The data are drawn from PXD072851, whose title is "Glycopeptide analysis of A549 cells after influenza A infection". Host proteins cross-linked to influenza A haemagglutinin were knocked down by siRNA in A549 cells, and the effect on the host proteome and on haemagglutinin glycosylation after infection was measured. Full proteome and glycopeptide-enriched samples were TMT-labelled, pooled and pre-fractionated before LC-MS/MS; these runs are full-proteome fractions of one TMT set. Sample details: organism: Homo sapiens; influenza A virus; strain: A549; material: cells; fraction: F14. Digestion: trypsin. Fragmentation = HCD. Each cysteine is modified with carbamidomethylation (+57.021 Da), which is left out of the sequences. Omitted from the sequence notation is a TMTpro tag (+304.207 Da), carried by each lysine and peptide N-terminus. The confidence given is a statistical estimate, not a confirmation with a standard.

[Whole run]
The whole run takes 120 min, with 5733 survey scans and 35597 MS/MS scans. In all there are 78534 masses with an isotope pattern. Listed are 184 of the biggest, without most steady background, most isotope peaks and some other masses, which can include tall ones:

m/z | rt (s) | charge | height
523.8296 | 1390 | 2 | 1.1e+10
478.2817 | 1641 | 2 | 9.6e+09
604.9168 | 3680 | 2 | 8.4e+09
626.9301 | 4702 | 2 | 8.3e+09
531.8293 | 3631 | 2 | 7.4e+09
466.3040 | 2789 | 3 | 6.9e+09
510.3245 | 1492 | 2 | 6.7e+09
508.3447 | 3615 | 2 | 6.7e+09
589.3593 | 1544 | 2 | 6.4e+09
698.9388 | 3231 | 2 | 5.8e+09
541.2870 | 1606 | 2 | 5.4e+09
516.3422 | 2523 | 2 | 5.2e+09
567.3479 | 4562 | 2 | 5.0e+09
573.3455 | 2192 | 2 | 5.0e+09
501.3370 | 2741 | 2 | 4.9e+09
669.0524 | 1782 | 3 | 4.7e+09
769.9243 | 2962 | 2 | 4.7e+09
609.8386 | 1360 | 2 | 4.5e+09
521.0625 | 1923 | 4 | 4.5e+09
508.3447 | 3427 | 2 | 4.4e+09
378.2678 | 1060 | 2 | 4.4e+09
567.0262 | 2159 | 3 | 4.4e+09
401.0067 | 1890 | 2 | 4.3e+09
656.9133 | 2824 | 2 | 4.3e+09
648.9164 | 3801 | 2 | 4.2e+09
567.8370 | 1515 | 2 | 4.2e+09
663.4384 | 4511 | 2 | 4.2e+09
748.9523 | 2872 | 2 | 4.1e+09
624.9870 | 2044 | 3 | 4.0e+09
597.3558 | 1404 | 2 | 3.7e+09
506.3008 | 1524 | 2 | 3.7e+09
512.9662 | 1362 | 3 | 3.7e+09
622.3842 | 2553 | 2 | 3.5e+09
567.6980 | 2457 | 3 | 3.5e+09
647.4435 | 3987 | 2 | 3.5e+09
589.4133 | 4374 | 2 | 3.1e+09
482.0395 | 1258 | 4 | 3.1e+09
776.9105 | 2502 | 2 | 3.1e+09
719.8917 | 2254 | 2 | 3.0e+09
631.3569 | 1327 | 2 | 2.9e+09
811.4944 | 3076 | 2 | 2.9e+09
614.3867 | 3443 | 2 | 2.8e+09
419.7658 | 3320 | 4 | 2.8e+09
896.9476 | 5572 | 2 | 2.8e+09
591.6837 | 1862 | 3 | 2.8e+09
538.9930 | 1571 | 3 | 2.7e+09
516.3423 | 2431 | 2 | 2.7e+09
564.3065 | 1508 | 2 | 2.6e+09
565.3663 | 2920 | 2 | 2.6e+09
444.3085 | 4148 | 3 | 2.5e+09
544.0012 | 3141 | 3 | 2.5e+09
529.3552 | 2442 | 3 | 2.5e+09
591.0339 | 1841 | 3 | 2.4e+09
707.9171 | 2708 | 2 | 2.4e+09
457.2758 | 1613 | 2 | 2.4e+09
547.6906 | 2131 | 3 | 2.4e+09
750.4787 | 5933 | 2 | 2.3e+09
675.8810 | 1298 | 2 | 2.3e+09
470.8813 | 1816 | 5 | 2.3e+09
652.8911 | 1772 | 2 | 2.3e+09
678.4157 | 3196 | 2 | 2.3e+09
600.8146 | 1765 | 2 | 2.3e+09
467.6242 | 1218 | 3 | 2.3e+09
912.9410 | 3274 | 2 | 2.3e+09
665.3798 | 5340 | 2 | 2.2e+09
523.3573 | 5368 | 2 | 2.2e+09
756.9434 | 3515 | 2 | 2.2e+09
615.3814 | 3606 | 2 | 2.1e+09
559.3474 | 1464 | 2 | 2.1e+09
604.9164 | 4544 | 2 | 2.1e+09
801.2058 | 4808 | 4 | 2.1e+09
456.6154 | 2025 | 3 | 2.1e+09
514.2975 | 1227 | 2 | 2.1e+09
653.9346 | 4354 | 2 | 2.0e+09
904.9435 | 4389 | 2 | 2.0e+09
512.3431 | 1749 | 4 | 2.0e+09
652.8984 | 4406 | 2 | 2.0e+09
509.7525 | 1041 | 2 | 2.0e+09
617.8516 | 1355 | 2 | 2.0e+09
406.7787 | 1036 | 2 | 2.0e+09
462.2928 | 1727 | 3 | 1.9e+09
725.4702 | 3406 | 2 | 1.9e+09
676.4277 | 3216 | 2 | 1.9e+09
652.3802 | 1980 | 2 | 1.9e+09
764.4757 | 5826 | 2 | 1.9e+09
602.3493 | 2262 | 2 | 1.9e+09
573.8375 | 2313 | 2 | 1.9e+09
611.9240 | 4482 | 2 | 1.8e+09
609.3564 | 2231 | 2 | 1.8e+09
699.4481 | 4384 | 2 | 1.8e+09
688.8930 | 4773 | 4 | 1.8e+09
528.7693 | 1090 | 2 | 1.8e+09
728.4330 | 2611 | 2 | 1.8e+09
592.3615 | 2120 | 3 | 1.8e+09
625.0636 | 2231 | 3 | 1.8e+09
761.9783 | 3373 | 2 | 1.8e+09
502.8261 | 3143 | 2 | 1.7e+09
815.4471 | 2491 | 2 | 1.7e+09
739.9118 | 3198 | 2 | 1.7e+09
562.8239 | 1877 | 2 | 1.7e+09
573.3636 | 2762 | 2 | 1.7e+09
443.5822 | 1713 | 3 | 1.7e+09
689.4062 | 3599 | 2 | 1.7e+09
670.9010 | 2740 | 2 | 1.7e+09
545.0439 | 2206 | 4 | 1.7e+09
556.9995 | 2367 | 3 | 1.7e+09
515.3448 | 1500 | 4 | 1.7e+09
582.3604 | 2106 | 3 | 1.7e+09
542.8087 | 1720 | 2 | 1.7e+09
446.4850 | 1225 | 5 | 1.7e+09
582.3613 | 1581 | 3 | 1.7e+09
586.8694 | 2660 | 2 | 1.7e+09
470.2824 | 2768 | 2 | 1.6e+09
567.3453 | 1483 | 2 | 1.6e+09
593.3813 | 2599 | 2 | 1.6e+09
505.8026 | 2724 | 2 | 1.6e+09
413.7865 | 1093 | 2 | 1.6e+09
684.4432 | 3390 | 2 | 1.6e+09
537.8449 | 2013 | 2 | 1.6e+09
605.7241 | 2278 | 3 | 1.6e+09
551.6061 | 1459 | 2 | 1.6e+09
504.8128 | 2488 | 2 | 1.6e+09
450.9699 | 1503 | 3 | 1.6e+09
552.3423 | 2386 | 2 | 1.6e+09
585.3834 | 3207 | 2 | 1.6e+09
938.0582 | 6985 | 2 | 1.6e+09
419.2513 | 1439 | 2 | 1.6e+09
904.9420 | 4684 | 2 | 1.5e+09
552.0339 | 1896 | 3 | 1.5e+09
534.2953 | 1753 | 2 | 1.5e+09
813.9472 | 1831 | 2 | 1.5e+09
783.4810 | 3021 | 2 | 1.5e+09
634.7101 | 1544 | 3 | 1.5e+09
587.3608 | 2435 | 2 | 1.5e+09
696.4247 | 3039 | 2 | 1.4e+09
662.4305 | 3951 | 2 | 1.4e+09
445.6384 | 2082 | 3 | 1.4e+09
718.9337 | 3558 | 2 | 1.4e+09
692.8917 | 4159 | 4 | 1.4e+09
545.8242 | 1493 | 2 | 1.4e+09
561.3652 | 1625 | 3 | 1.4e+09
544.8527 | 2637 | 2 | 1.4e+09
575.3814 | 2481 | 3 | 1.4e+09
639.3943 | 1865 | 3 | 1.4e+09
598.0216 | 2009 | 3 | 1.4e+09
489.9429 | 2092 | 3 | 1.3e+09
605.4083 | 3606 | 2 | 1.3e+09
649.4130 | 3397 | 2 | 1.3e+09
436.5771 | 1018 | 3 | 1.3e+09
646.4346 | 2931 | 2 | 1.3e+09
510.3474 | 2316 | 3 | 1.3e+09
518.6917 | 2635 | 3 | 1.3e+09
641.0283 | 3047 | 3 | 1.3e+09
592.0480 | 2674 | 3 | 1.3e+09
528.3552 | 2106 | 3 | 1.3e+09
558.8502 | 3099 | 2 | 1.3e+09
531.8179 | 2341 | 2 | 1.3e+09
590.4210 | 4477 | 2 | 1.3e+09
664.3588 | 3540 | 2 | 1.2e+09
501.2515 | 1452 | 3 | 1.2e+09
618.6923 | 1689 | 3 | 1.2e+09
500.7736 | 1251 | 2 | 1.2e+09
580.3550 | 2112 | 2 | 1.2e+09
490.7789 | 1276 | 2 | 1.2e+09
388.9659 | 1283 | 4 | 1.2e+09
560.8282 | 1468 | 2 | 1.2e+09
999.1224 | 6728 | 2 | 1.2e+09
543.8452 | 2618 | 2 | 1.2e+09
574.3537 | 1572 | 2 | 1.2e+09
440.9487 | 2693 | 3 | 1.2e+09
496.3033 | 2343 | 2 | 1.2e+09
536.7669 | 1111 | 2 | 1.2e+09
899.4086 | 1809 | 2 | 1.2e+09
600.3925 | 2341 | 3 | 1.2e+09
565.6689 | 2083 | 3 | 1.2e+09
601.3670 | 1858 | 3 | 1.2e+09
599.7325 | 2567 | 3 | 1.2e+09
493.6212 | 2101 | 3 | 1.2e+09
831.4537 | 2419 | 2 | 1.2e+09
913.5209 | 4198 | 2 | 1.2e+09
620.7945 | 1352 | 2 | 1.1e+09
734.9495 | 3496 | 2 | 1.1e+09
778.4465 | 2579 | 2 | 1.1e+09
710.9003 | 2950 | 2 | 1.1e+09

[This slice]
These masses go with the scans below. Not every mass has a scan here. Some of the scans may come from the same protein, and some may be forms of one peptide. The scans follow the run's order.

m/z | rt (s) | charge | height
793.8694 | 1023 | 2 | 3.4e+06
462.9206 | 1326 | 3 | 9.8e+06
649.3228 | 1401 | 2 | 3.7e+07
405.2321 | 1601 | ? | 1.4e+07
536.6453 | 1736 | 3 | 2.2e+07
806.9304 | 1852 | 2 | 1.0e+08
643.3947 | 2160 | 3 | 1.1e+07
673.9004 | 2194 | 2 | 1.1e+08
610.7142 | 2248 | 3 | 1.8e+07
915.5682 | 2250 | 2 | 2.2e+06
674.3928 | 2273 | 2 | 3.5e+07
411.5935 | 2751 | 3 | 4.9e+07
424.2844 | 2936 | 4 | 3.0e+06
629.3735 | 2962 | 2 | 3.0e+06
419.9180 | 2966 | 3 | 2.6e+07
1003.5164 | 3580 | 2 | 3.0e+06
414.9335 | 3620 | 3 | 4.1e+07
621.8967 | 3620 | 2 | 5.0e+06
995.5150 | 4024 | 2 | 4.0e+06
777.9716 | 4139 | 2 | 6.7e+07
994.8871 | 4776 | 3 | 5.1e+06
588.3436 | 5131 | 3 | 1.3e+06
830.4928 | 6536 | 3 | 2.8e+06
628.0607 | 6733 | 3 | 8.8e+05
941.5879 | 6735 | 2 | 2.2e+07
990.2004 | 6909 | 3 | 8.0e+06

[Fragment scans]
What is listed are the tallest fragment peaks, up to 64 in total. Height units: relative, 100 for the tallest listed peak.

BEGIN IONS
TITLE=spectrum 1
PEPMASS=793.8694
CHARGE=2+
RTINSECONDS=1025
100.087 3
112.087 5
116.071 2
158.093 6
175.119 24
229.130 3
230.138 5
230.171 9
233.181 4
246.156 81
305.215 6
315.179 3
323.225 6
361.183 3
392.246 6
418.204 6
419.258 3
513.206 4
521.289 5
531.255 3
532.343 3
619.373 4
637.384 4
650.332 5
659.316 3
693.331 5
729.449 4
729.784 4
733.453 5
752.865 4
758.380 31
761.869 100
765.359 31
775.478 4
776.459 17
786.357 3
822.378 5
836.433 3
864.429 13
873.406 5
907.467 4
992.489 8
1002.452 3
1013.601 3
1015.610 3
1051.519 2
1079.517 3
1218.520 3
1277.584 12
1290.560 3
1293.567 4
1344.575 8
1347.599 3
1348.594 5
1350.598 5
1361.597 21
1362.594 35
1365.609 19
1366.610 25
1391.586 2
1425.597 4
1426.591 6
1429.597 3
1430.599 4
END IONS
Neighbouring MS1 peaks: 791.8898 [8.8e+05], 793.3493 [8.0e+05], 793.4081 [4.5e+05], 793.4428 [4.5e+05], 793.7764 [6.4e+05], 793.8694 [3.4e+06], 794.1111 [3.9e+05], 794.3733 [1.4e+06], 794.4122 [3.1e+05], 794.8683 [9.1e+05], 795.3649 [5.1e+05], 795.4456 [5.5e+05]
Ions assigned: y1 +R at 175.119; y2 +A at 246.156; y3 +D at 361.183; y7 at 822.378; b1 +S at 392.246; b2 +E at 521.289; b3 +E at 650.332; b4 +D at 765.359; b5 +V at 864.429; b6 +Q at 992.489; b7 +S at 1079.517; y1-17 at 158.093; y2-17 at 229.130; y5-64 at 531.255; y6-64 at 659.316; y7-64 at 758.380; y8-64 at 873.406; y9-64 at 1002.452; b9-64 at 1277.584; a5 at 836.433; a7 at 1051.519; precursor-64^2 at 761.869; R-17 immonium at 112.087; tag ion at 305.215
First choice: SEEDVQSM[Oxidation]DAR
Confidence: 99%

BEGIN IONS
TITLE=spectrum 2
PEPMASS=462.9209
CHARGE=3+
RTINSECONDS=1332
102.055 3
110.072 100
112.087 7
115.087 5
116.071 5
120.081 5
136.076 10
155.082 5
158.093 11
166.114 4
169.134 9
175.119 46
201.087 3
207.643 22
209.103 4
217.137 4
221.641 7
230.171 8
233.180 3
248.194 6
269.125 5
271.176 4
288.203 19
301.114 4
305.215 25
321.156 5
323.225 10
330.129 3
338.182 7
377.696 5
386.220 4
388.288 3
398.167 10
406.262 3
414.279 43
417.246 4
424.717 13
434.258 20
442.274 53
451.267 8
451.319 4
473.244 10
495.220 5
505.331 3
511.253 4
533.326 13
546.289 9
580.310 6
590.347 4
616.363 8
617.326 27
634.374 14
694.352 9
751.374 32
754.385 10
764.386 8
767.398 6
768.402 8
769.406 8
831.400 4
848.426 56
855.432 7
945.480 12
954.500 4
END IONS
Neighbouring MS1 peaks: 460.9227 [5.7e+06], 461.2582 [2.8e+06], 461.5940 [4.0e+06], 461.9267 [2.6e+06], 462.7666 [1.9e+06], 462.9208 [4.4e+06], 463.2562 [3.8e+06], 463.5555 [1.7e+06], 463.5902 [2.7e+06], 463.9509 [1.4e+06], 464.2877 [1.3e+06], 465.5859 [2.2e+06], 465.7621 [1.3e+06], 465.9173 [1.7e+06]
Ions assigned: y1 +R at 175.119; y2 +Y at 338.182; y3 +I at 451.267; y4 +E at 580.310; y5 +N at 694.352; y6 +G at 751.374; y7 +P at 848.426; y7^2 at 424.717; y8 +P at 945.480; y8^2 at 473.244; b1 +H at 442.274; b1^2 at 221.641; y1-17 at 158.093; y2-17 at 321.156; y7-17 at 831.400; a1 at 414.279; internal PG at 155.082; internal PGN at 269.125; internal GNE at 301.114; internal PGNE at 398.167; internal PPGNE at 495.220; internal PGNEI at 511.253; E immonium at 102.055; H immonium at 110.072; R-17 immonium at 112.087; Y immonium at 136.076; tag ion at 305.215
First choice: HPPGNEIYR
Confidence: 99%

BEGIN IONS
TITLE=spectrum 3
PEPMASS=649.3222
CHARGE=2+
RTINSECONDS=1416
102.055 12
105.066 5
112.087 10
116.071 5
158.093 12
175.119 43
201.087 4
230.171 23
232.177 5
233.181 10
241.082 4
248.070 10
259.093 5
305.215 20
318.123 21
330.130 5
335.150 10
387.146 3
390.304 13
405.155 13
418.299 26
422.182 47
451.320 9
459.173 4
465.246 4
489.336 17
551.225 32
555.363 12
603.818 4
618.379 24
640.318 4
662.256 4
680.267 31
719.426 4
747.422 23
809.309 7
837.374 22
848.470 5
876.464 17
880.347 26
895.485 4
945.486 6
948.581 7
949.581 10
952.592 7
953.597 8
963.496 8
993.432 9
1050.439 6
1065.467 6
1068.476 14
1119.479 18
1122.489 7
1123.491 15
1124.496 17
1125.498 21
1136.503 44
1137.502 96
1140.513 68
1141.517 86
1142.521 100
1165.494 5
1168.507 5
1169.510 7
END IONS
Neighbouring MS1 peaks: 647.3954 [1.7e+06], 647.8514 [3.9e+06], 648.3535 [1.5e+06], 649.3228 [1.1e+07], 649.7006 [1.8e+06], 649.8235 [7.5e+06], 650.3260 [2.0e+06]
Ions assigned: y1 +R at 175.119; y2 +C at 335.150; y3 +S at 422.182; y4 +E at 551.225; y5 +E at 680.267; y6 +E at 809.309; y6^2 at 405.155; y7 +A at 880.347; b1 +L at 418.299; b2 +A at 489.336; b3 +E at 618.379; b4 +E at 747.422; b5 +E at 876.464; b6 +S at 963.496; y1-17 at 158.093; y2-17 at 318.123; y5-18 at 662.256; b6-18 at 945.486; a1 at 390.304; a4 at 719.426; a5 at 848.470; precursor-18^2 at 640.318; internal AEE at 330.130; internal AEEE at 459.173; E immonium at 102.055; R-17 immonium at 112.087; tag ion at 305.215
First choice: LAEEESCR
Confidence: 99%

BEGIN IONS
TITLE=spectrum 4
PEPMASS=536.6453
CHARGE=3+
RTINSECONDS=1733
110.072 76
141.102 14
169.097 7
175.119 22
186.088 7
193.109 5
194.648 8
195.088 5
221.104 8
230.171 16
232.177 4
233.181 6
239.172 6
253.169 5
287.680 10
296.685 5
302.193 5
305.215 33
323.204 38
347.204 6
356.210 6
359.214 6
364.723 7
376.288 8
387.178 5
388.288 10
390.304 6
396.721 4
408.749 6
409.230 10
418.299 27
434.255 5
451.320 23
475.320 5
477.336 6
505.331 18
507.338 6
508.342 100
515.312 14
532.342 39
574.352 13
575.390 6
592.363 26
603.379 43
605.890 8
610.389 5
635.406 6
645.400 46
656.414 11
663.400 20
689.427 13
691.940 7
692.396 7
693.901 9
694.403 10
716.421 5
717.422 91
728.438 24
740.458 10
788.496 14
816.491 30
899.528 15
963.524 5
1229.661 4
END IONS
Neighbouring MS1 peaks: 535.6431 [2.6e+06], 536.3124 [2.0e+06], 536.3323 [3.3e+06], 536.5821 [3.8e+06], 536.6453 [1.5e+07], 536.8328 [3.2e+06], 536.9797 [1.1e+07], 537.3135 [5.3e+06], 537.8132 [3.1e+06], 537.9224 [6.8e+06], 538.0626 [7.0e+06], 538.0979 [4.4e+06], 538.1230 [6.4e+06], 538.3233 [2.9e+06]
Ions assigned: y1 +K at 451.320; y2 +G at 508.342; y3 +H at 645.400; y3^2 at 323.204; y4^2 +M[Oxidation] at 396.721; b1 +L at 418.299; b2 +N at 532.342; b3 +A at 603.379; b4 +N at 717.422; b5 +V at 816.491; b6 +M[Oxidation] at 963.524; y4-64 at 728.438; y4-64^2 at 364.723; b2-17 at 515.312; b6-64 at 899.528; a1 at 390.304; a3 at 575.390; a4 at 689.427; a5 at 788.496; internal NA at 186.088; internal HG at 195.088; H immonium at 110.072; tag ion at 305.215
First choice: LNANVM[Oxidation]HGK
Confidence: 99%

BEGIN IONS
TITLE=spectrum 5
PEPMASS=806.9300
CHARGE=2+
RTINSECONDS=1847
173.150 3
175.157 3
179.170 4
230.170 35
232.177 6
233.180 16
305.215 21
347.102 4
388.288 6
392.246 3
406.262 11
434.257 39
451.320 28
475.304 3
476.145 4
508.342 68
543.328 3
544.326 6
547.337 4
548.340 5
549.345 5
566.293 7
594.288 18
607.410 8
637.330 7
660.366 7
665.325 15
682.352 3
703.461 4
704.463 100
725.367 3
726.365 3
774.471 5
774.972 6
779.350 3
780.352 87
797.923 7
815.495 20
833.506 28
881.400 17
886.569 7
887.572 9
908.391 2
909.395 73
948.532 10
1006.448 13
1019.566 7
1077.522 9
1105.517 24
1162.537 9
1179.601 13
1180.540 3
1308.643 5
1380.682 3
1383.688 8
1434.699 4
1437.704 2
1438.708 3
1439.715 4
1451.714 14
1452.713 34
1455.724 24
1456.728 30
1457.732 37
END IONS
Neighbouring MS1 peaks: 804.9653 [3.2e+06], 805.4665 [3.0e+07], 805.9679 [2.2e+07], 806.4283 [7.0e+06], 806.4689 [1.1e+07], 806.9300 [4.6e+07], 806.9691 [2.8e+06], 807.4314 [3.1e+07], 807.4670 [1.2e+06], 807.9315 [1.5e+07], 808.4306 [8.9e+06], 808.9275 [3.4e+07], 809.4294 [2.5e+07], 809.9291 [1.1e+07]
Ions assigned: y1 +K at 451.320; y2 +G at 508.342; y3 +V at 607.410; y4 +P at 704.463; y5 +E at 833.506; y6 +D at 948.532; y7 +A at 1019.566; y8 +C at 1179.601; b1 +E at 434.257; b2 +C at 594.288; b3 +A at 665.325; b4 +D at 780.352; b5 +E at 909.395; b6 +P at 1006.448; b7 +V at 1105.517; b8 +G at 1162.537; y5-18 at 815.495; a1 at 406.262; a2 at 566.293; a3 at 637.330; a5 at 881.400; a7 at 1077.522; precursor-18^2 at 797.923; internal CAD at 347.102; internal CADE at 476.145; tag ion at 305.215
First choice: ECADEPVGK
Confidence: 99%

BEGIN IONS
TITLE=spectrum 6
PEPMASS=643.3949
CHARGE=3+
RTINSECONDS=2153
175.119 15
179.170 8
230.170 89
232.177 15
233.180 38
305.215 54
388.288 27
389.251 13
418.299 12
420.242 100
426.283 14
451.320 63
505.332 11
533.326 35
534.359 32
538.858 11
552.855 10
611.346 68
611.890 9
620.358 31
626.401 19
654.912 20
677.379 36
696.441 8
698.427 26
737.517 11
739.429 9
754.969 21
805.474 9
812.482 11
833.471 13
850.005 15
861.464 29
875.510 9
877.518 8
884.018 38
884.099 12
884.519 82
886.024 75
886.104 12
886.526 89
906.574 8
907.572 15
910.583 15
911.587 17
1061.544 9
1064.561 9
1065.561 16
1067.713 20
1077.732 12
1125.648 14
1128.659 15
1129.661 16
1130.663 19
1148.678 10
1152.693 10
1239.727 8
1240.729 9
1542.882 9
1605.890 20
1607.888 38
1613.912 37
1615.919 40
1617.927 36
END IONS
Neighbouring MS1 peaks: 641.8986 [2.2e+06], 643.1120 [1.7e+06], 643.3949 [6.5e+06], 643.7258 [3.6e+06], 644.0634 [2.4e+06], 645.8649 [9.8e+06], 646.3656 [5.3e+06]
Ions assigned: y1 +K at 451.320; y4 +PSK at 1067.713; y4^2 at 534.359; y6^2 +PS at 626.401; y7^2 +G at 654.912; y8^2 +S at 698.427; y9^2 +I at 754.969; b1 +D at 420.242; b2 +I at 533.326; b3 +S at 620.358; b4 +G at 677.379; b6 +PS at 861.464; b9^2 +PSK at 739.429; a2 at 505.332; a6 at 833.471; tag ion at 305.215
First choice: DISGPSPSKK
Confidence: 99%

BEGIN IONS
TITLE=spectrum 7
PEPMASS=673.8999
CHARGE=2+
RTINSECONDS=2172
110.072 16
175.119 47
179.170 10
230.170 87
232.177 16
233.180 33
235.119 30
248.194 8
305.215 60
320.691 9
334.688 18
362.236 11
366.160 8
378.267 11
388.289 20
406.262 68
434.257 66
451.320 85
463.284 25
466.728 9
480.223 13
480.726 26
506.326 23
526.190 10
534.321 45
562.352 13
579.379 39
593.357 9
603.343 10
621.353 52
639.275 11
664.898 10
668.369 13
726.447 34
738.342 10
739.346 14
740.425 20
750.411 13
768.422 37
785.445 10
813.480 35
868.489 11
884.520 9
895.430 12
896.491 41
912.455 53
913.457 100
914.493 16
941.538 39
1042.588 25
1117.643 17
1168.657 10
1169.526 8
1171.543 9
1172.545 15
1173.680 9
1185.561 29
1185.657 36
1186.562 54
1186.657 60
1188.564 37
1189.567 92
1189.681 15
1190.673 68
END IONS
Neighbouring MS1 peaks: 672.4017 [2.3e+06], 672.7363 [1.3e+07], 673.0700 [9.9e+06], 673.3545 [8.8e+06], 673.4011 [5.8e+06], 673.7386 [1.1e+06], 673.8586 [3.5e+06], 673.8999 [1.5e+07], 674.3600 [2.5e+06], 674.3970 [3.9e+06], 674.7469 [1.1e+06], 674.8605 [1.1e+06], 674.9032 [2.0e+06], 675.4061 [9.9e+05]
Ions assigned: y1 +K at 451.320; y2 +Q at 579.379; y3 +F at 726.447; y4 +S at 813.480; y5 +A at 884.520; y6 +G at 941.538; b1 +T at 406.262; b2 +G at 463.284; b3 +A at 534.321; b4 +S at 621.353; b5 +F at 768.422; y2-17 at 562.352; b4-18 at 603.343; b5-18 at 750.411; a1 at 378.267; a3 at 506.326; a4 at 593.357; a5 at 740.425; precursor-18^2 at 664.898; tag ion at 305.215
First choice: TGASFQK
Confidence: 99%

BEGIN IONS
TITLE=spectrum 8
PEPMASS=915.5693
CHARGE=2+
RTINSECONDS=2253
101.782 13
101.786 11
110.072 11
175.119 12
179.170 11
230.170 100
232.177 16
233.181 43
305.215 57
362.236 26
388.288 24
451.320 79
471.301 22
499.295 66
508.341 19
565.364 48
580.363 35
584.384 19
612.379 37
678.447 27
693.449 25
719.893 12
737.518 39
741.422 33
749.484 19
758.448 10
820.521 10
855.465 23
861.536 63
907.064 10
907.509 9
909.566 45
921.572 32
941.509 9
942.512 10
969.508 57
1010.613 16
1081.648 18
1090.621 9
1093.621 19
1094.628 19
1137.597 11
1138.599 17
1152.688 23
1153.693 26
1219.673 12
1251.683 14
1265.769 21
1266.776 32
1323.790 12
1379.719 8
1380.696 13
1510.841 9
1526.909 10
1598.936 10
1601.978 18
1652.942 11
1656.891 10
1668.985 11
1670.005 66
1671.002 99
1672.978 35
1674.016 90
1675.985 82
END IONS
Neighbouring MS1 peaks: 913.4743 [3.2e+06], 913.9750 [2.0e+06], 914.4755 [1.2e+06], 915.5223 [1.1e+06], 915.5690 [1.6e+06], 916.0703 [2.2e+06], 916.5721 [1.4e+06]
Ions assigned: y1 +K at 451.320; y2 +G at 508.341; y3 +G at 565.364; y4 +L at 678.447; y5 +A at 749.484; y6 +A at 820.521; y7 +T at 921.572; y9 +GD at 1093.621; b1 +K at 737.518; b3 +GD at 909.566; b4 +T at 1010.613; b5 +A at 1081.648; b6 +A at 1152.688; b7 +L at 1265.769; tag ion at 305.215; y9 M+1 at 1094.628; b6 M+1 at 1153.693; b7 M+1 at 1266.776
First choice: KGDTAALGGK
Confidence: 99%
Another precursor seems to contribute: GHLENNPALEK/2 at m/z 915.52, with b2 at 499.295; y2 at 580.363; b3 at 612.379; y3 at 693.449; b4 at 741.422; b5 at 855.465; y5 at 861.536; b6 at 969.508; b8 at 1137.597; b10 at 1379.719

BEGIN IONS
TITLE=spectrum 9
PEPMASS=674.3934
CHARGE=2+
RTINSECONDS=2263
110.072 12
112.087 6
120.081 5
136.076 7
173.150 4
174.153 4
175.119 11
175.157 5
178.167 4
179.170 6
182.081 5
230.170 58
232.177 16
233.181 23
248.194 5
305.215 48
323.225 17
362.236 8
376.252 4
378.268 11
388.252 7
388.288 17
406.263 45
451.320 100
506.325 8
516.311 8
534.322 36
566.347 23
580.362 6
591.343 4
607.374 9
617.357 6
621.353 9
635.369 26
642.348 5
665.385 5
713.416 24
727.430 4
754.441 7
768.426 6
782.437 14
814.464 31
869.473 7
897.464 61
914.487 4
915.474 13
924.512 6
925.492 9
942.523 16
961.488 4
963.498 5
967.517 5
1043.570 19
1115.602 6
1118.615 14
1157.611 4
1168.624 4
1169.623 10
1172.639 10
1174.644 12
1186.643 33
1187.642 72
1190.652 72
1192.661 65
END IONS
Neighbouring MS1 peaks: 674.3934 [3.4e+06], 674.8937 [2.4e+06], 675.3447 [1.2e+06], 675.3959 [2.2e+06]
Against scan 7, the neutral mass is about 0.99 Da heavier. Shared peaks include scan 7's b1, b3, b4, b5 and y1. Moved by the same mass: that scan's y2 to 580.362, y3 to 727.430, y4 to 814.464, y6 to 942.523.
Ions assigned: y1 +K at 451.320; y2 +Q[Deamidated] at 580.362; y3 +F at 727.430; y4 +S at 814.464; y6 +GA at 942.523; b1 +T at 406.263; b3 +GA at 534.322; b4 +S at 621.353; b5 +F at 768.426; b6 +Q[Deamidated] at 897.464; y6-18 at 924.512; y6-17 at 925.492; b3-18 at 516.311; a1 at 378.268; a3 at 506.325; a6 at 869.473; precursor-18^2 at 665.385; F immonium at 120.081; tag ion at 305.215
First choice: TGASFQ[Deamidated]K
Confidence: 98%

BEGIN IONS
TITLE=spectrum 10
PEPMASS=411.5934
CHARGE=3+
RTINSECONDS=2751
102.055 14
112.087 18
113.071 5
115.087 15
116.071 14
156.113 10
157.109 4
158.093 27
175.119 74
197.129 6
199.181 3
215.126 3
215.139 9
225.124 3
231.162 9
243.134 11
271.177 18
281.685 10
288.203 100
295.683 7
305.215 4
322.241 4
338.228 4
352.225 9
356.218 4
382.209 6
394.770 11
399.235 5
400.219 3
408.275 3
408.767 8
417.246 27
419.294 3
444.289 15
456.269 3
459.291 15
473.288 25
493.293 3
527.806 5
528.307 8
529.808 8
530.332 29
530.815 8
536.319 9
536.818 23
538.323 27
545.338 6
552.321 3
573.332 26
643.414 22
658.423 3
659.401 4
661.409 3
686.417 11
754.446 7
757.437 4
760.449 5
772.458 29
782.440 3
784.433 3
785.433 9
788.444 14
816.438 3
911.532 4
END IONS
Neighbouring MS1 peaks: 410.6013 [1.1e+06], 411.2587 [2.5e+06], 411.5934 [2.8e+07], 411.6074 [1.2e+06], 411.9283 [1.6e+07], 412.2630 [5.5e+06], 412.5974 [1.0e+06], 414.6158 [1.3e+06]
Ions assigned: y1 +R at 175.119; y2 +L at 288.203; y3 +E at 417.246; y4 +L at 530.332; y5 +L at 643.414; y6 +E at 772.458; b1^2 +R at 231.162; b2^2 +E at 295.683; b3^2 +L at 352.225; b4^2 +L at 408.767; b5^2 +E at 473.288; y1-18 at 157.109; y1-17 at 158.093; y2-17 at 271.177; y3-18 at 399.235; y3-17 at 400.219; y6-18 at 754.446; b2-17 at 573.332; b3-17 at 686.417; internal EL-28 at 215.139; internal EL-18 at 225.124; internal EL at 243.134; internal ELL at 356.218; E immonium at 102.055; R-17 immonium at 112.087; tag ion at 305.215
First choice: RELLELR
Confidence: 75%
Also possible: RELIELR (prob. 20%)

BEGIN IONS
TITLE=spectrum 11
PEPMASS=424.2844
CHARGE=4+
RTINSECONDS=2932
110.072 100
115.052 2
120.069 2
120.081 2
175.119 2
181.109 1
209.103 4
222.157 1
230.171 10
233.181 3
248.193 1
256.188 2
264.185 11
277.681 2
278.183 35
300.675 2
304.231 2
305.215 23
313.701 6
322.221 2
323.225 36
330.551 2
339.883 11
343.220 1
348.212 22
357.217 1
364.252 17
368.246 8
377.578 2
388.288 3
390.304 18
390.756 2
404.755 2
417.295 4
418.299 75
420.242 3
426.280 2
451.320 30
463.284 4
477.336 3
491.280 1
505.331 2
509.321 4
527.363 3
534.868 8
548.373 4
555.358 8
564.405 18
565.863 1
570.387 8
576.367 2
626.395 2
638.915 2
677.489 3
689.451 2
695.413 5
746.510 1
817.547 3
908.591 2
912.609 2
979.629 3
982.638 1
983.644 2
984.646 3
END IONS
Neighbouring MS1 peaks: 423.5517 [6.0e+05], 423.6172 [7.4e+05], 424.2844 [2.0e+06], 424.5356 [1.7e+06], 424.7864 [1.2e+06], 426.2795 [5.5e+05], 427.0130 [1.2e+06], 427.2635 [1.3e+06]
Ions assigned: y1 +K at 451.320; y2 +P at 548.373; b1 +L at 418.299; b2 +H at 555.358; b2^2 at 278.183; b3 +A at 626.395; b3^2 at 313.701; b4^2 +S at 357.217; b4-18 at 695.413; b4-18^2 at 348.212; a1 at 390.304; a2 at 527.363; internal HA-28 at 181.109; internal HA at 209.103; H immonium at 110.072; tag ion at 305.215
First choice: LHASKPK picked at isotope +1
Confidence: 90%

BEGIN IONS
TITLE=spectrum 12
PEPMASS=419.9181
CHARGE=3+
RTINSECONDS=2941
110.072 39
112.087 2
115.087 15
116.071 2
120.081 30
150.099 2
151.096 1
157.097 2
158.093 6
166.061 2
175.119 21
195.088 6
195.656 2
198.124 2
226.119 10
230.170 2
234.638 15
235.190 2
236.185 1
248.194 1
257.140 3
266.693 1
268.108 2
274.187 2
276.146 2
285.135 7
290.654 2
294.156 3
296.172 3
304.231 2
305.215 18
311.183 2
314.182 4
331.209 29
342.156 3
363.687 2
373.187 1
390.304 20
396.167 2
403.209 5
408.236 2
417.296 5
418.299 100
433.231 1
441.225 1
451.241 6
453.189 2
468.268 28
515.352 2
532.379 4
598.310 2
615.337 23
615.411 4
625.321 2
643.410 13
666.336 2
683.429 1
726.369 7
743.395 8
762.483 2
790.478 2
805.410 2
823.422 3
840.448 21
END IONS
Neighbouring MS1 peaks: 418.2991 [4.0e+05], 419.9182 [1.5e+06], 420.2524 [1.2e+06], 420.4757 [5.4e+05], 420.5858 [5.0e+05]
Ions assigned: y1 +R at 175.119; y2 +V at 274.187; y3 +G at 331.209; y4 +H at 468.268; y4^2 at 234.638; y5 +F at 615.337; y6 +Q at 743.395; y7 +P at 840.448; b1 +L at 418.299; b2 +P at 515.352; b3 +Q at 643.410; b4 +F at 790.478; y1-17 at 158.093; y3-17 at 314.182; y4-17 at 451.241; y5-17 at 598.310; y6-17 at 726.369; y6-17^2 at 363.687; y7-17 at 823.422; a1 at 390.304; a3 at 615.411; a4 at 762.483; internal GV at 157.097; internal HG at 195.088; internal PQ-28 at 198.124; internal PQ at 226.119; internal FH-28 at 257.140; internal FH at 285.135; internal HGV at 294.156; internal FHG at 342.156; internal PQF at 373.187; internal FHGV at 441.225; internal PQFHGV at 666.336; H immonium at 110.072; R-17 immonium at 112.087; F immonium at 120.081; tag ion at 305.215
First choice: LPQFHGVR
Confidence: 99%

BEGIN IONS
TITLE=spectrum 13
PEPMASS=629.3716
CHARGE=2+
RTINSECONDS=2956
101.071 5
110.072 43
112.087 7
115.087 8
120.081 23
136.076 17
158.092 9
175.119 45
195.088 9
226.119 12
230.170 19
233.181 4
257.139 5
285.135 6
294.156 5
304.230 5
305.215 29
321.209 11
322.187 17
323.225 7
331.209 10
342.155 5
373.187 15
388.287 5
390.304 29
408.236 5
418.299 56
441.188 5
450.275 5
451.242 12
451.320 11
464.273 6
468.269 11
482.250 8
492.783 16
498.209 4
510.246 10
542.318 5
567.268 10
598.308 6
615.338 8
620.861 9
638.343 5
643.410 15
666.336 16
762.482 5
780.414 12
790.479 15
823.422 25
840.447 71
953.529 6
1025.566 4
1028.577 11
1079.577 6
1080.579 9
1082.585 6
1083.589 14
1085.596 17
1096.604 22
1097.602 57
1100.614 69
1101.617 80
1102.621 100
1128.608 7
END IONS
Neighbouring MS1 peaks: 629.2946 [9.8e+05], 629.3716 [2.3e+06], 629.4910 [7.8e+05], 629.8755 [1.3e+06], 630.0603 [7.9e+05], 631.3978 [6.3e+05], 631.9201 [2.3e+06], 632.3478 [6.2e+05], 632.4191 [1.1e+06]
Same neutral mass as scan 12, at another charge and at about the same time. Shared peaks include scan 12's b1, b3, b4, y1, y3, y4, y5 and y7.
Ions assigned: y1 +R at 175.119; y3 +GV at 331.209; y4 +H at 468.269; y5 +F at 615.338; y7 +PQ at 840.447; b1 +L at 418.299; b3 +PQ at 643.410; b4 +F at 790.479; b5^2 +H at 464.273; b6^2 +G at 492.783; b7^2 +V at 542.318; y1-17 at 158.092; y4-17 at 451.242; y5-17 at 598.308; y7-17 at 823.422; a1 at 390.304; a4 at 762.482; precursor-17^2 at 620.861; internal HGV at 294.156; internal FHG at 342.155; internal PQF at 373.187; internal PQFH at 510.246; internal PQFHG at 567.268; internal PQFHGV at 666.336; Q immonium at 101.071; H immonium at 110.072; R-17 immonium at 112.087; F immonium at 120.081; tag ion at 305.215
First choice: LPQFHGVR
Confidence: 99%

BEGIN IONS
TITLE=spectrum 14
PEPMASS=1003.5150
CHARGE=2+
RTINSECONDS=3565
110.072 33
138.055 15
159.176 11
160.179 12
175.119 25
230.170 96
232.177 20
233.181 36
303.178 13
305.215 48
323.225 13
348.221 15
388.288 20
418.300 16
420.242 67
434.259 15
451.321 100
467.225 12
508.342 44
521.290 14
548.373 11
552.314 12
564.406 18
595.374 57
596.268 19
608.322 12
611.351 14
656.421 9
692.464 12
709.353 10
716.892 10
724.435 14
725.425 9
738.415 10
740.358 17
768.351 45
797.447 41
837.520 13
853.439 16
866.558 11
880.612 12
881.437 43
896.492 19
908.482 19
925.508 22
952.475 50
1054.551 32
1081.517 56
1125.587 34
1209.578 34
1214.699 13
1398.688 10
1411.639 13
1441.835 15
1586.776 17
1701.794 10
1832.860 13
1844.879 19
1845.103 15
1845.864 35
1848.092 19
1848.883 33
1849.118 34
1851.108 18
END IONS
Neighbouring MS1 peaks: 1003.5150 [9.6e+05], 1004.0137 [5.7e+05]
Ions assigned: y1 +K at 451.321; y2 +G at 508.342; y3 +S at 595.374; y4 +W[Oxidation] at 797.447; y5 +Q at 925.508; y6 +E at 1054.551; y7 +A at 1125.587; y11 at 1586.776; b1 +D at 420.242; b2 +T at 521.290; b3 +S at 608.322; b4 +C at 768.351; b5 +L at 881.437; b6 +A at 952.475; b7 +E at 1081.517; b8 +Q at 1209.578; b9 +W[Oxidation] at 1411.639; y5-17 at 908.482; a4 at 740.358; a5 at 853.439; tag ion at 305.215
First choice: DTSCLAEQW[Oxidation]SGK
Confidence: 90%

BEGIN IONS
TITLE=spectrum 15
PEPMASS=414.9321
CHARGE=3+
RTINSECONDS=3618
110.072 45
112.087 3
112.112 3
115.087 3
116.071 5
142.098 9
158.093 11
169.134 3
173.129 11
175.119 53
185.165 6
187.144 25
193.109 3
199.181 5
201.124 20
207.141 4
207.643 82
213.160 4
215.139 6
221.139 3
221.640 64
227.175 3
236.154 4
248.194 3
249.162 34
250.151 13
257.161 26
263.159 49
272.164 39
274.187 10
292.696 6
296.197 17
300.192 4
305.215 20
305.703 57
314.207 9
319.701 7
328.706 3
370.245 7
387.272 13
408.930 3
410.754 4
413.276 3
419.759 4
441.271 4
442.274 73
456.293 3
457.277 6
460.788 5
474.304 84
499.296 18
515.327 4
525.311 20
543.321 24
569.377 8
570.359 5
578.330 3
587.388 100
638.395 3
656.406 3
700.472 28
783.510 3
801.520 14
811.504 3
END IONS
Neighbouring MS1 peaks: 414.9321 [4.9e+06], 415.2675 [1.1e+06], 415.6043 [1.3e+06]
Ions assigned: y1 +R at 175.119; y2 +V at 274.187; y3 +L at 387.272; y4 +S at 474.304; y5 +L at 587.388; y6 +L at 700.472; y7 +T at 801.520; b1 +H at 442.274; b1^2 at 221.640; b2 +T at 543.321; b2^2 at 272.164; b3 +L at 656.406; b3^2 at 328.706; y1-17 at 158.093; y2-17 at 257.161; y3-17 at 370.245; y4-18 at 456.293; y4-17 at 457.277; y5-18 at 569.377; y5-17 at 570.359; y7-18 at 783.510; b2-18 at 525.311; b2-18^2 at 263.159; b3-18 at 638.395; b3-18^2 at 319.701; b5-18^2 at 419.759; a2 at 515.327; precursor-18^3 at 408.930; internal LS-28 at 173.129; internal LV-28 at 185.165; internal TL-28 at 187.144; internal LL-28 at 199.181; internal LS at 201.124; internal LV at 213.160; internal TL at 215.139; internal LL at 227.175; internal LLS-18 at 296.197; internal SLV at 300.192; internal LLS at 314.207; internal LSLV at 413.276; H immonium at 110.072; R-17 immonium at 112.087; tag ion at 305.215
First choice: HTLLSLVR
Confidence: 99%

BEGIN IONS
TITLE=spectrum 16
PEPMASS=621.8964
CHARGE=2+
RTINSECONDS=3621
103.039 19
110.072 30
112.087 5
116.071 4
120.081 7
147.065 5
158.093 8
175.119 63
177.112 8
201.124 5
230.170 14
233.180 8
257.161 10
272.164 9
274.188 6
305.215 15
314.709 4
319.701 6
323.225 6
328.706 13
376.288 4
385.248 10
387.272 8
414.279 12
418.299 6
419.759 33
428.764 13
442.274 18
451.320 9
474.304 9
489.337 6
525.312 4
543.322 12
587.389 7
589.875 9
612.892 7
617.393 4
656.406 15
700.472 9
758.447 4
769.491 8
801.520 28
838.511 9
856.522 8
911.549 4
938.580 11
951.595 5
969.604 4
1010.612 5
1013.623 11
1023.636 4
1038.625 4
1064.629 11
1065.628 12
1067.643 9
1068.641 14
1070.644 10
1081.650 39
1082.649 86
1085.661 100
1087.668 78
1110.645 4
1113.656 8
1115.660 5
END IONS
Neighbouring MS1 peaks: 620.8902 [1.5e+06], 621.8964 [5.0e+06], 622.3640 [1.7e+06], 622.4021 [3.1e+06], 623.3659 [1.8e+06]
Same neutral mass as scan 15, at another charge and at about the same time. The peaks in common include that scan's b3, y1, y2, y3, y4, y5, y6 and y7.
Ions assigned: y1 +R at 175.119; y2 +V at 274.188; y3 +L at 387.272; y4 +S at 474.304; y5 +L at 587.389; y6 +L at 700.472; y7 +T at 801.520; b1 +H at 442.274; b2 +T at 543.322; b3 +L at 656.406; b4 +L at 769.491; b4^2 at 385.248; b5 +S at 856.522; b5^2 at 428.764; b6 +L at 969.604; y1-17 at 158.093; y2-17 at 257.161; b2-18 at 525.312; b5-18 at 838.511; b5-18^2 at 419.759; b6-18 at 951.595; a1 at 414.279; precursor-18^2 at 612.892; H immonium at 110.072; R-17 immonium at 112.087; tag ion at 305.215
First choice: HTLLSLVR
Confidence: 99%

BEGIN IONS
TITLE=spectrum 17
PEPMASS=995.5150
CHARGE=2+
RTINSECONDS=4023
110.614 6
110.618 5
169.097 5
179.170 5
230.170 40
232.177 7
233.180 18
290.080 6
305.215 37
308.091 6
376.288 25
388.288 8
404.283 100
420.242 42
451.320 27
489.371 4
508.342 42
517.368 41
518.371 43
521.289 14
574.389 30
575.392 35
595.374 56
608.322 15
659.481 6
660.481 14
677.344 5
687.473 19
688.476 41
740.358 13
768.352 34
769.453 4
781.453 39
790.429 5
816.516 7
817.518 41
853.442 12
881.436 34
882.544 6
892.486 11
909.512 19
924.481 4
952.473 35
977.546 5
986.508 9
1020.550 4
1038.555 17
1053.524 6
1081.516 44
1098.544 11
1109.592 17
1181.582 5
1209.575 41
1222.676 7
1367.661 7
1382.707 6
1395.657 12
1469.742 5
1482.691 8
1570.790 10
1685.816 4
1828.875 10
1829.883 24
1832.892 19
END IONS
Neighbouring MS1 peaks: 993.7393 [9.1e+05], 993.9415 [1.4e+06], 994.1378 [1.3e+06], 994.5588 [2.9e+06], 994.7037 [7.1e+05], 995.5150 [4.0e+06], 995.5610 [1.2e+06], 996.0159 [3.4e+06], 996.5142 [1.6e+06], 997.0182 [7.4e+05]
Compared with scan 14, this peptide measures about 16.00 Da lighter. The peaks in common include scan 14's b4, b5, b6, b7, b8, y1, y2 and y3. Shifted by that mass: scan 14's b9 to 1395.657, y4 to 781.453, y5 to 909.512, y6 to 1038.555, y7 to 1109.592.
Ions assigned: y1 +K at 451.320; y2 +G at 508.342; y3 +S at 595.374; y4 +W at 781.453; y5 +Q at 909.512; y6 +E at 1038.555; y7 +A at 1109.592; y8 +L at 1222.676; y9 +C at 1382.707; y10 +S at 1469.742; y11 +T at 1570.790; b1 +D at 420.242; b2 +T at 521.289; b3 +S at 608.322; b4 +C at 768.352; b5 +L at 881.436; b6 +A at 952.473; b7 +E at 1081.516; b8 +Q at 1209.575; b9 +W at 1395.657; b10 +S at 1482.691; y5-17 at 892.486; y6-18 at 1020.550; a4 at 740.358; a5 at 853.442; a6 at 924.481; a7 at 1053.524; a8 at 1181.582; a9 at 1367.661; precursor-18^2 at 986.508; tag ion at 305.215
First choice: DTSCLAEQWSGK
Confidence: 99%

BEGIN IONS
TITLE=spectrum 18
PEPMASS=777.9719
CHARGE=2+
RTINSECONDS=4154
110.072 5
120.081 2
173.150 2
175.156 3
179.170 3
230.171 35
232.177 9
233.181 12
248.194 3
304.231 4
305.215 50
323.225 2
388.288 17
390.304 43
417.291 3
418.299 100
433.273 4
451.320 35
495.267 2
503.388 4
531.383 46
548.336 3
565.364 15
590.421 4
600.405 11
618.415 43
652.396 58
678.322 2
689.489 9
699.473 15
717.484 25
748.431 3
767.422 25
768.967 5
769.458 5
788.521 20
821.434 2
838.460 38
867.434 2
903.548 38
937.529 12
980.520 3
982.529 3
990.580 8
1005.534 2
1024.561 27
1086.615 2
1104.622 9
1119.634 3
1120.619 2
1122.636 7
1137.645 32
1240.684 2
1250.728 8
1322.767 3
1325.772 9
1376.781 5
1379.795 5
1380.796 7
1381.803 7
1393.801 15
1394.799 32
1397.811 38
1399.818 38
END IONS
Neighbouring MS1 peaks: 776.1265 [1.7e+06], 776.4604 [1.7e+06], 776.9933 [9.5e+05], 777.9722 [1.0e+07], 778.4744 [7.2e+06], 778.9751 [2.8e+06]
Ions assigned: y1 +K at 451.320; y2 +N at 565.364; y3 +S at 652.396; y4 +D at 767.422; y5 +A at 838.460; y6 +V at 937.529; y7 +S at 1024.561; y8 +L at 1137.645; b1 +I at 418.299; b2 +L at 531.383; b3 +S at 618.415; b4 +V at 717.484; b5 +A at 788.521; b6 +D at 903.548; b7 +S at 990.580; b8 +N at 1104.622; y2-17 at 548.336; y5-17 at 821.434; y8-18 at 1119.634; y8-17 at 1120.619; b3-18 at 600.405; b4-18 at 699.473; b8-18 at 1086.615; a1 at 390.304; a2 at 503.388; a3 at 590.421; a4 at 689.489; precursor-18^2 at 768.967; precursor-17^2 at 769.458; tag ion at 305.215
First choice: ILSVADSNK
Confidence: 99%

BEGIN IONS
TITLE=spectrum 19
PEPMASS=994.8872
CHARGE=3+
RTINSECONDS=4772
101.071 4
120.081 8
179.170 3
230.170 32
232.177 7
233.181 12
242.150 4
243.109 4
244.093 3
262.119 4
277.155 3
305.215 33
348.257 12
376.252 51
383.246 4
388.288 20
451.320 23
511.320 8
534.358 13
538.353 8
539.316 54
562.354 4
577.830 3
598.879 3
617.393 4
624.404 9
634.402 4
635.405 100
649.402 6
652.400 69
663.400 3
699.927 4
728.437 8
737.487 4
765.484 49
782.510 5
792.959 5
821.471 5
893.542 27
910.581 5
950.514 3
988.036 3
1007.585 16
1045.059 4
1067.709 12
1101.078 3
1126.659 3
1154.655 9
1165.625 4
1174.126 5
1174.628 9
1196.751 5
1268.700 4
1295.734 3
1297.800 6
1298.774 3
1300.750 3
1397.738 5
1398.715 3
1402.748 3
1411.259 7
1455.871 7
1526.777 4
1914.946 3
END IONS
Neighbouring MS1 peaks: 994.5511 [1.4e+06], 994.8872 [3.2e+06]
Ions assigned: y1 +K at 451.320; y2 +S at 538.353; y3 +P at 635.405; y4 +K at 1067.709; y4^2 at 534.358; y5 +E at 1196.751; y5^2 at 598.879; y6 +T at 1297.800; y6^2 at 649.402; y7^2 +T at 699.927; y8 +G at 1455.871; y8^2 at 728.437; y9^2 +E at 792.959; y12^2 +FNE at 988.036; y13^2 +N at 1045.059; y15^2 +LQ at 1165.625; b1 +A at 376.252; b2 +Y at 539.316; b3 +L at 652.400; b4 +L at 765.484; b5 +Q at 893.542; b6 +N at 1007.585; b7 +F at 1154.655; b8 +N at 1268.700; b9 +E at 1397.738; b10 +E at 1526.777; b14 at 1914.946; b15^2 +K at 1174.126; y3-18 at 617.393; a1 at 348.257; a2 at 511.320; a3 at 624.404; a4 at 737.487; a7 at 1126.659; internal LQ at 242.150; internal QN at 243.109; internal NE at 244.093; internal NF at 262.119; internal YL at 277.155; internal EK at 562.354; internal TEK at 663.400; Q immonium at 101.071; F immonium at 120.081; tag ion at 305.215; b15^2 M+1 at 1174.628
First choice: AYLLQNFNEEGTTEKPSK picked at isotope +1
Confidence: 99%

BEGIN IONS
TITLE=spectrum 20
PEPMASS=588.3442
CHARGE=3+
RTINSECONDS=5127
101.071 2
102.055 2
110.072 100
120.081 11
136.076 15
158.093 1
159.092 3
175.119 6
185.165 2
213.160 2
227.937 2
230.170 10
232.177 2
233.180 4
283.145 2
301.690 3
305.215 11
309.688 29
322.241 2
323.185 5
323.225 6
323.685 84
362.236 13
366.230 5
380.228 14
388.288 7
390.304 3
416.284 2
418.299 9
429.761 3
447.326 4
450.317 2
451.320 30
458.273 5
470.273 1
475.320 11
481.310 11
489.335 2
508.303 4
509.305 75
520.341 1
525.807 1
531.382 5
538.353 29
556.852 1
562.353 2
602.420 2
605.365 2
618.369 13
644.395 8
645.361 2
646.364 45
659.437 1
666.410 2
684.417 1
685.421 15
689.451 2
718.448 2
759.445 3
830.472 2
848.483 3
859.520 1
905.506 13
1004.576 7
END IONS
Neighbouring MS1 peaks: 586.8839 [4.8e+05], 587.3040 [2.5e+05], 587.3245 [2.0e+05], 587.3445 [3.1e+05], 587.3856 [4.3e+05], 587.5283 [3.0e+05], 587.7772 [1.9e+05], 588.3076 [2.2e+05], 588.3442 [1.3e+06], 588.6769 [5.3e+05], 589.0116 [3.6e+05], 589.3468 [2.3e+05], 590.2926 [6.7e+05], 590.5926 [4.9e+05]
Ions assigned: y1 +K at 451.320; y2 +S at 538.353; y3 +F at 685.421; y4 +Y at 848.483; y5 +G at 905.506; y6 +V at 1004.576; b1 +G at 362.236; b2 +F at 509.305; b3 +H at 646.364; b3^2 at 323.685; b4 +I at 759.445; b4^2 at 380.228; b5^2 +V at 429.761; b6^2 +G at 458.273; y2-18 at 520.341; y4-18 at 830.472; a2 at 481.310; a3 at 618.369; internal IV-28 at 185.165; internal IV at 213.160; H immonium at 110.072; F immonium at 120.081; Y immonium at 136.076; tag ion at 305.215
First choice: GFHIVGYFSK
Confidence: 99%

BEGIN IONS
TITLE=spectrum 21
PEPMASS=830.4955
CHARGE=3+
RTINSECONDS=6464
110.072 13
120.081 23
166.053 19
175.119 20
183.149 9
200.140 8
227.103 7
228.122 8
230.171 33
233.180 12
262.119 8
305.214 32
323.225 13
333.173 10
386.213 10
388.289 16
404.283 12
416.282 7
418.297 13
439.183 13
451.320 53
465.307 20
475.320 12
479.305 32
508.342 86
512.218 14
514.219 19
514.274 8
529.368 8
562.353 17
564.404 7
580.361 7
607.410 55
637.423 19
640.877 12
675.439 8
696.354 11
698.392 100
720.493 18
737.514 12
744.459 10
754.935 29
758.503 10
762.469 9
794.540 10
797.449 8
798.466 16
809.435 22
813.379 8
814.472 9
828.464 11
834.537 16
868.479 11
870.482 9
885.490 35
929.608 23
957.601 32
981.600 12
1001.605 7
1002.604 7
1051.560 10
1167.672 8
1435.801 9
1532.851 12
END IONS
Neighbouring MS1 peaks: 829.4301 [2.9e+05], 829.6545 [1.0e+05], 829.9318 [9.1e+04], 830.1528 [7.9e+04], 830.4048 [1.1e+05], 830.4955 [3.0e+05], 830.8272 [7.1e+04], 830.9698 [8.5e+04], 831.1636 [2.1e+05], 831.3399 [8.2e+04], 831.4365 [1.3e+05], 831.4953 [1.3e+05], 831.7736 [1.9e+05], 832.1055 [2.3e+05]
Ions assigned: y1 +K at 451.320; y2 +G at 508.342; y3 +V at 607.410; y4 +L at 720.493; y5 +N at 834.537; y6 +F at 981.600; y10 at 1435.801; b1 +K at 737.514; b2 +G at 794.540; b3 +Y at 957.601; b3^2 at 479.305; b6^2 +PPE at 640.877; b7^2 +D at 698.392; b8^2 +I at 754.935; b9^2 +F at 828.464; b10^2 +N at 885.490; a3 at 929.608; internal PE at 227.103; internal FN at 262.119; internal PPED at 439.183; F immonium at 120.081; tag ion at 305.214
First choice: KGYPPEDIFNLVGK
Confidence: 99%

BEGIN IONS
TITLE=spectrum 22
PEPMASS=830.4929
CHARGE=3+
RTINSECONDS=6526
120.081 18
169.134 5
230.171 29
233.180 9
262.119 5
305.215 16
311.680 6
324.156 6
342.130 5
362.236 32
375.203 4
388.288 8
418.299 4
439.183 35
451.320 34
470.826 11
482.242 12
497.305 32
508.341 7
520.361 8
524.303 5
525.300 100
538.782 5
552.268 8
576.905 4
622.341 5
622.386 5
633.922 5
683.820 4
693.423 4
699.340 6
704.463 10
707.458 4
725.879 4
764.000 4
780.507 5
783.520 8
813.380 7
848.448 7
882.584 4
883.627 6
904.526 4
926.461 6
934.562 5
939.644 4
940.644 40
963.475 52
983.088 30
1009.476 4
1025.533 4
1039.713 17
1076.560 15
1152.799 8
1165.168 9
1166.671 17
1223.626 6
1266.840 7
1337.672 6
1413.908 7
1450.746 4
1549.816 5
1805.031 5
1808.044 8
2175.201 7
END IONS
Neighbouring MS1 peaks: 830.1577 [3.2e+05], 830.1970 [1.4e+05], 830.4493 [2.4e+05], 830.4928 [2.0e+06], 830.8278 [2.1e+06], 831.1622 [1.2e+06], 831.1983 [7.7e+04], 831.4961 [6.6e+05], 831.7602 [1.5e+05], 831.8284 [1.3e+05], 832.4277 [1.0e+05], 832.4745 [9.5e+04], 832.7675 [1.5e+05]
Ions assigned: y1 +K at 451.320; y2 +K at 883.627; y3 +G at 940.644; y3^2 at 470.826; y4 +V at 1039.713; y4^2 at 520.361; y5 +L at 1152.799; y5^2 at 576.905; y6 +N at 1266.840; y6^2 at 633.922; y7 +F at 1413.908; y7^2 at 707.458; y8^2 +I at 764.000; y11^2 +PED at 934.562; y12^2 +P at 983.088; b1 +G at 362.236; b2 +Y at 525.300; b5 +PPE at 848.448; b6 +D at 963.475; b7 +I at 1076.560; b8 +F at 1223.626; b9 +N at 1337.672; b10 +L at 1450.746; b11 +V at 1549.816; a2 at 497.305; internal FN at 262.119; internal PPE at 324.156; internal PED at 342.130; internal IFN at 375.203; internal PPED at 439.183; internal PPEDI at 552.268; internal PPEDIF at 699.340; F immonium at 120.081; tag ion at 305.215
First choice: GYPPEDIFNLVGKK
Confidence: 99%

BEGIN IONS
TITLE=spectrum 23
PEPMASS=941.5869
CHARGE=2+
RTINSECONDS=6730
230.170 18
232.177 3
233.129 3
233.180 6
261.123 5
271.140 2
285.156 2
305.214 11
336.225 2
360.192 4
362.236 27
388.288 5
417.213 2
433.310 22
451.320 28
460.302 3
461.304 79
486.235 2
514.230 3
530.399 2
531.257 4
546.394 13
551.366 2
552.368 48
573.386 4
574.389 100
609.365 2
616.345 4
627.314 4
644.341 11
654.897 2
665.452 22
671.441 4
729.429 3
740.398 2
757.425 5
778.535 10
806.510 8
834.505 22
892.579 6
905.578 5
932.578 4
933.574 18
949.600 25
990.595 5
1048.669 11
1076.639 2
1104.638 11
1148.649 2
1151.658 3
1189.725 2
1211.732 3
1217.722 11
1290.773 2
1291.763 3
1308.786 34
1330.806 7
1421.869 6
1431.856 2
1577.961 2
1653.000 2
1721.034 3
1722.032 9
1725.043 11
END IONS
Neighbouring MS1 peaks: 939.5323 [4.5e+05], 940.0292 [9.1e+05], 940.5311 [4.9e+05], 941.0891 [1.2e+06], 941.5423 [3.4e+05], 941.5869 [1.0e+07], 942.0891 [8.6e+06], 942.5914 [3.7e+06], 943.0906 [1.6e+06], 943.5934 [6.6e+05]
Ions assigned: y1 +K at 451.320; y2 +T at 552.368; y3 +I at 665.452; y4 +L at 778.535; y5 +N at 892.579; y6 +G at 949.600; y7 +V at 1048.669; y8 +Y at 1211.732; y9 +P at 1308.786; y9^2 at 654.897; y10 +L at 1421.869; b1 +G at 362.236; b2 +V at 461.304; b3 +L at 574.389; b4 +P at 671.441; b5 +Y at 834.505; b6 +V at 933.574; b7 +G at 990.595; b8 +N at 1104.638; b9 +L at 1217.722; b10 +I at 1330.806; b11 +T at 1431.856; y9-18 at 1290.773; y9-17 at 1291.763; a2 at 433.310; a3 at 546.394; a5 at 806.510; a6 at 905.578; a8 at 1076.639; a9 at 1189.725; precursor-18^2 at 932.578; internal PY-28 at 233.129; internal PY at 261.123; internal VGN at 271.140; internal GNL at 285.156; internal PYV at 360.192; internal PYVG at 417.213; internal PYVGN at 531.257; internal PYVGNL at 644.341; tag ion at 305.214
First choice: GVLPYVGNLITK
Confidence: 99%

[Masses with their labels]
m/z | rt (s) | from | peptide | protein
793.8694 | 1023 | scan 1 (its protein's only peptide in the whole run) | SEEDVQSM[Oxidation]DAR | CHFR (rests on one peptide)
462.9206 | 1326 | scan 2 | HPPGNEIYR | KAT5
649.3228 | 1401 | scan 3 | LAEEESCR | GLG1
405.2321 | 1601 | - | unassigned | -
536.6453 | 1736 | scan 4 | LNANVM[Oxidation]HGK | UBR4
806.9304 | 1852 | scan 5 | ECADEPVGK | GLG1
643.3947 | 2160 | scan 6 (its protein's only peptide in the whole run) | DISGPSPSKK | APIP (rests on one peptide)
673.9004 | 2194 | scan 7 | TGASFQK | SCAMP3
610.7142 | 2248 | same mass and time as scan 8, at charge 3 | KGDTAALGGK | CNPY3
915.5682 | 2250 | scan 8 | KGDTAALGGK | CNPY3
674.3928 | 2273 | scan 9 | TGASFQ[Deamidated]K | SCAMP3
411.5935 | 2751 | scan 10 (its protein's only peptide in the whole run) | RELLELR (I or L uncertain) | PDE4DIP (or a close relative) (rests on one peptide)
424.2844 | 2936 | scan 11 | LHASKPK picked at isotope +1 | UBR4
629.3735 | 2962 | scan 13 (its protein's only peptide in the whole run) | LPQFHGVR | ORMDL2 (rests on one peptide)
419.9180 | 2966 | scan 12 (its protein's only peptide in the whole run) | LPQFHGVR | ORMDL2 (rests on one peptide)
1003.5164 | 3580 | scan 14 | DTSCLAEQW[Oxidation]SGK | CNPY3
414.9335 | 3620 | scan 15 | HTLLSLVR | UBR4
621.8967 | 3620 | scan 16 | HTLLSLVR | UBR4
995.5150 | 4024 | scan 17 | DTSCLAEQWSGK | CNPY3
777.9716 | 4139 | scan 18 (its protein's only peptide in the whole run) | ILSVADSNK | PLS1 (rests on one peptide)
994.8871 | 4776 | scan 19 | AYLLQNFNEEGTTEKPSK picked at isotope +1 | UBR4
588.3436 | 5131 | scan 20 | GFHIVGYFSK | KAT5
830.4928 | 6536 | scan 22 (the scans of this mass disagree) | GYPPEDIFNLVGKK | NANS
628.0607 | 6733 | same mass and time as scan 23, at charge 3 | GVLPYVGNLITK | UBR4
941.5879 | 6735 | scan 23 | GVLPYVGNLITK | UBR4
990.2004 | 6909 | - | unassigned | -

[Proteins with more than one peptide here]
- Scans 2 and 20: 2 peptides of Histone acetyltransferase KAT5 (KAT5, Q92993). These scans cover residues 287-295 and 348-357 of its 513 residues.
- Scans 3 and 5: 2 peptides of Golgi apparatus protein 1 (GLG1, Q92896). These scans cover residues 112-119 and 189-197 of its 1179 residues.
- Scans 4, 11, 15, 16, 19 and 23: 5 peptides of E3 ubiquitin-protein ligase UBR4 (UBR4, Q5T4S7). These scans cover residues 1175-1192, 1286-1293, 1580-1588, 2632-2638 and 4204-4215 of its 5183 residues.
- Scans 8, 14 and 17: 2 peptides of Protein canopy homolog 3 (CNPY3, Q9BT09). These scans cover residues 203-224 of its 278 residues.
- Scans 21 and 22: 2 peptides of N-acetylneuraminate-9-phosphate synthase (NANS, Q9NR45). These scans cover residues 320-334 of its 359 residues.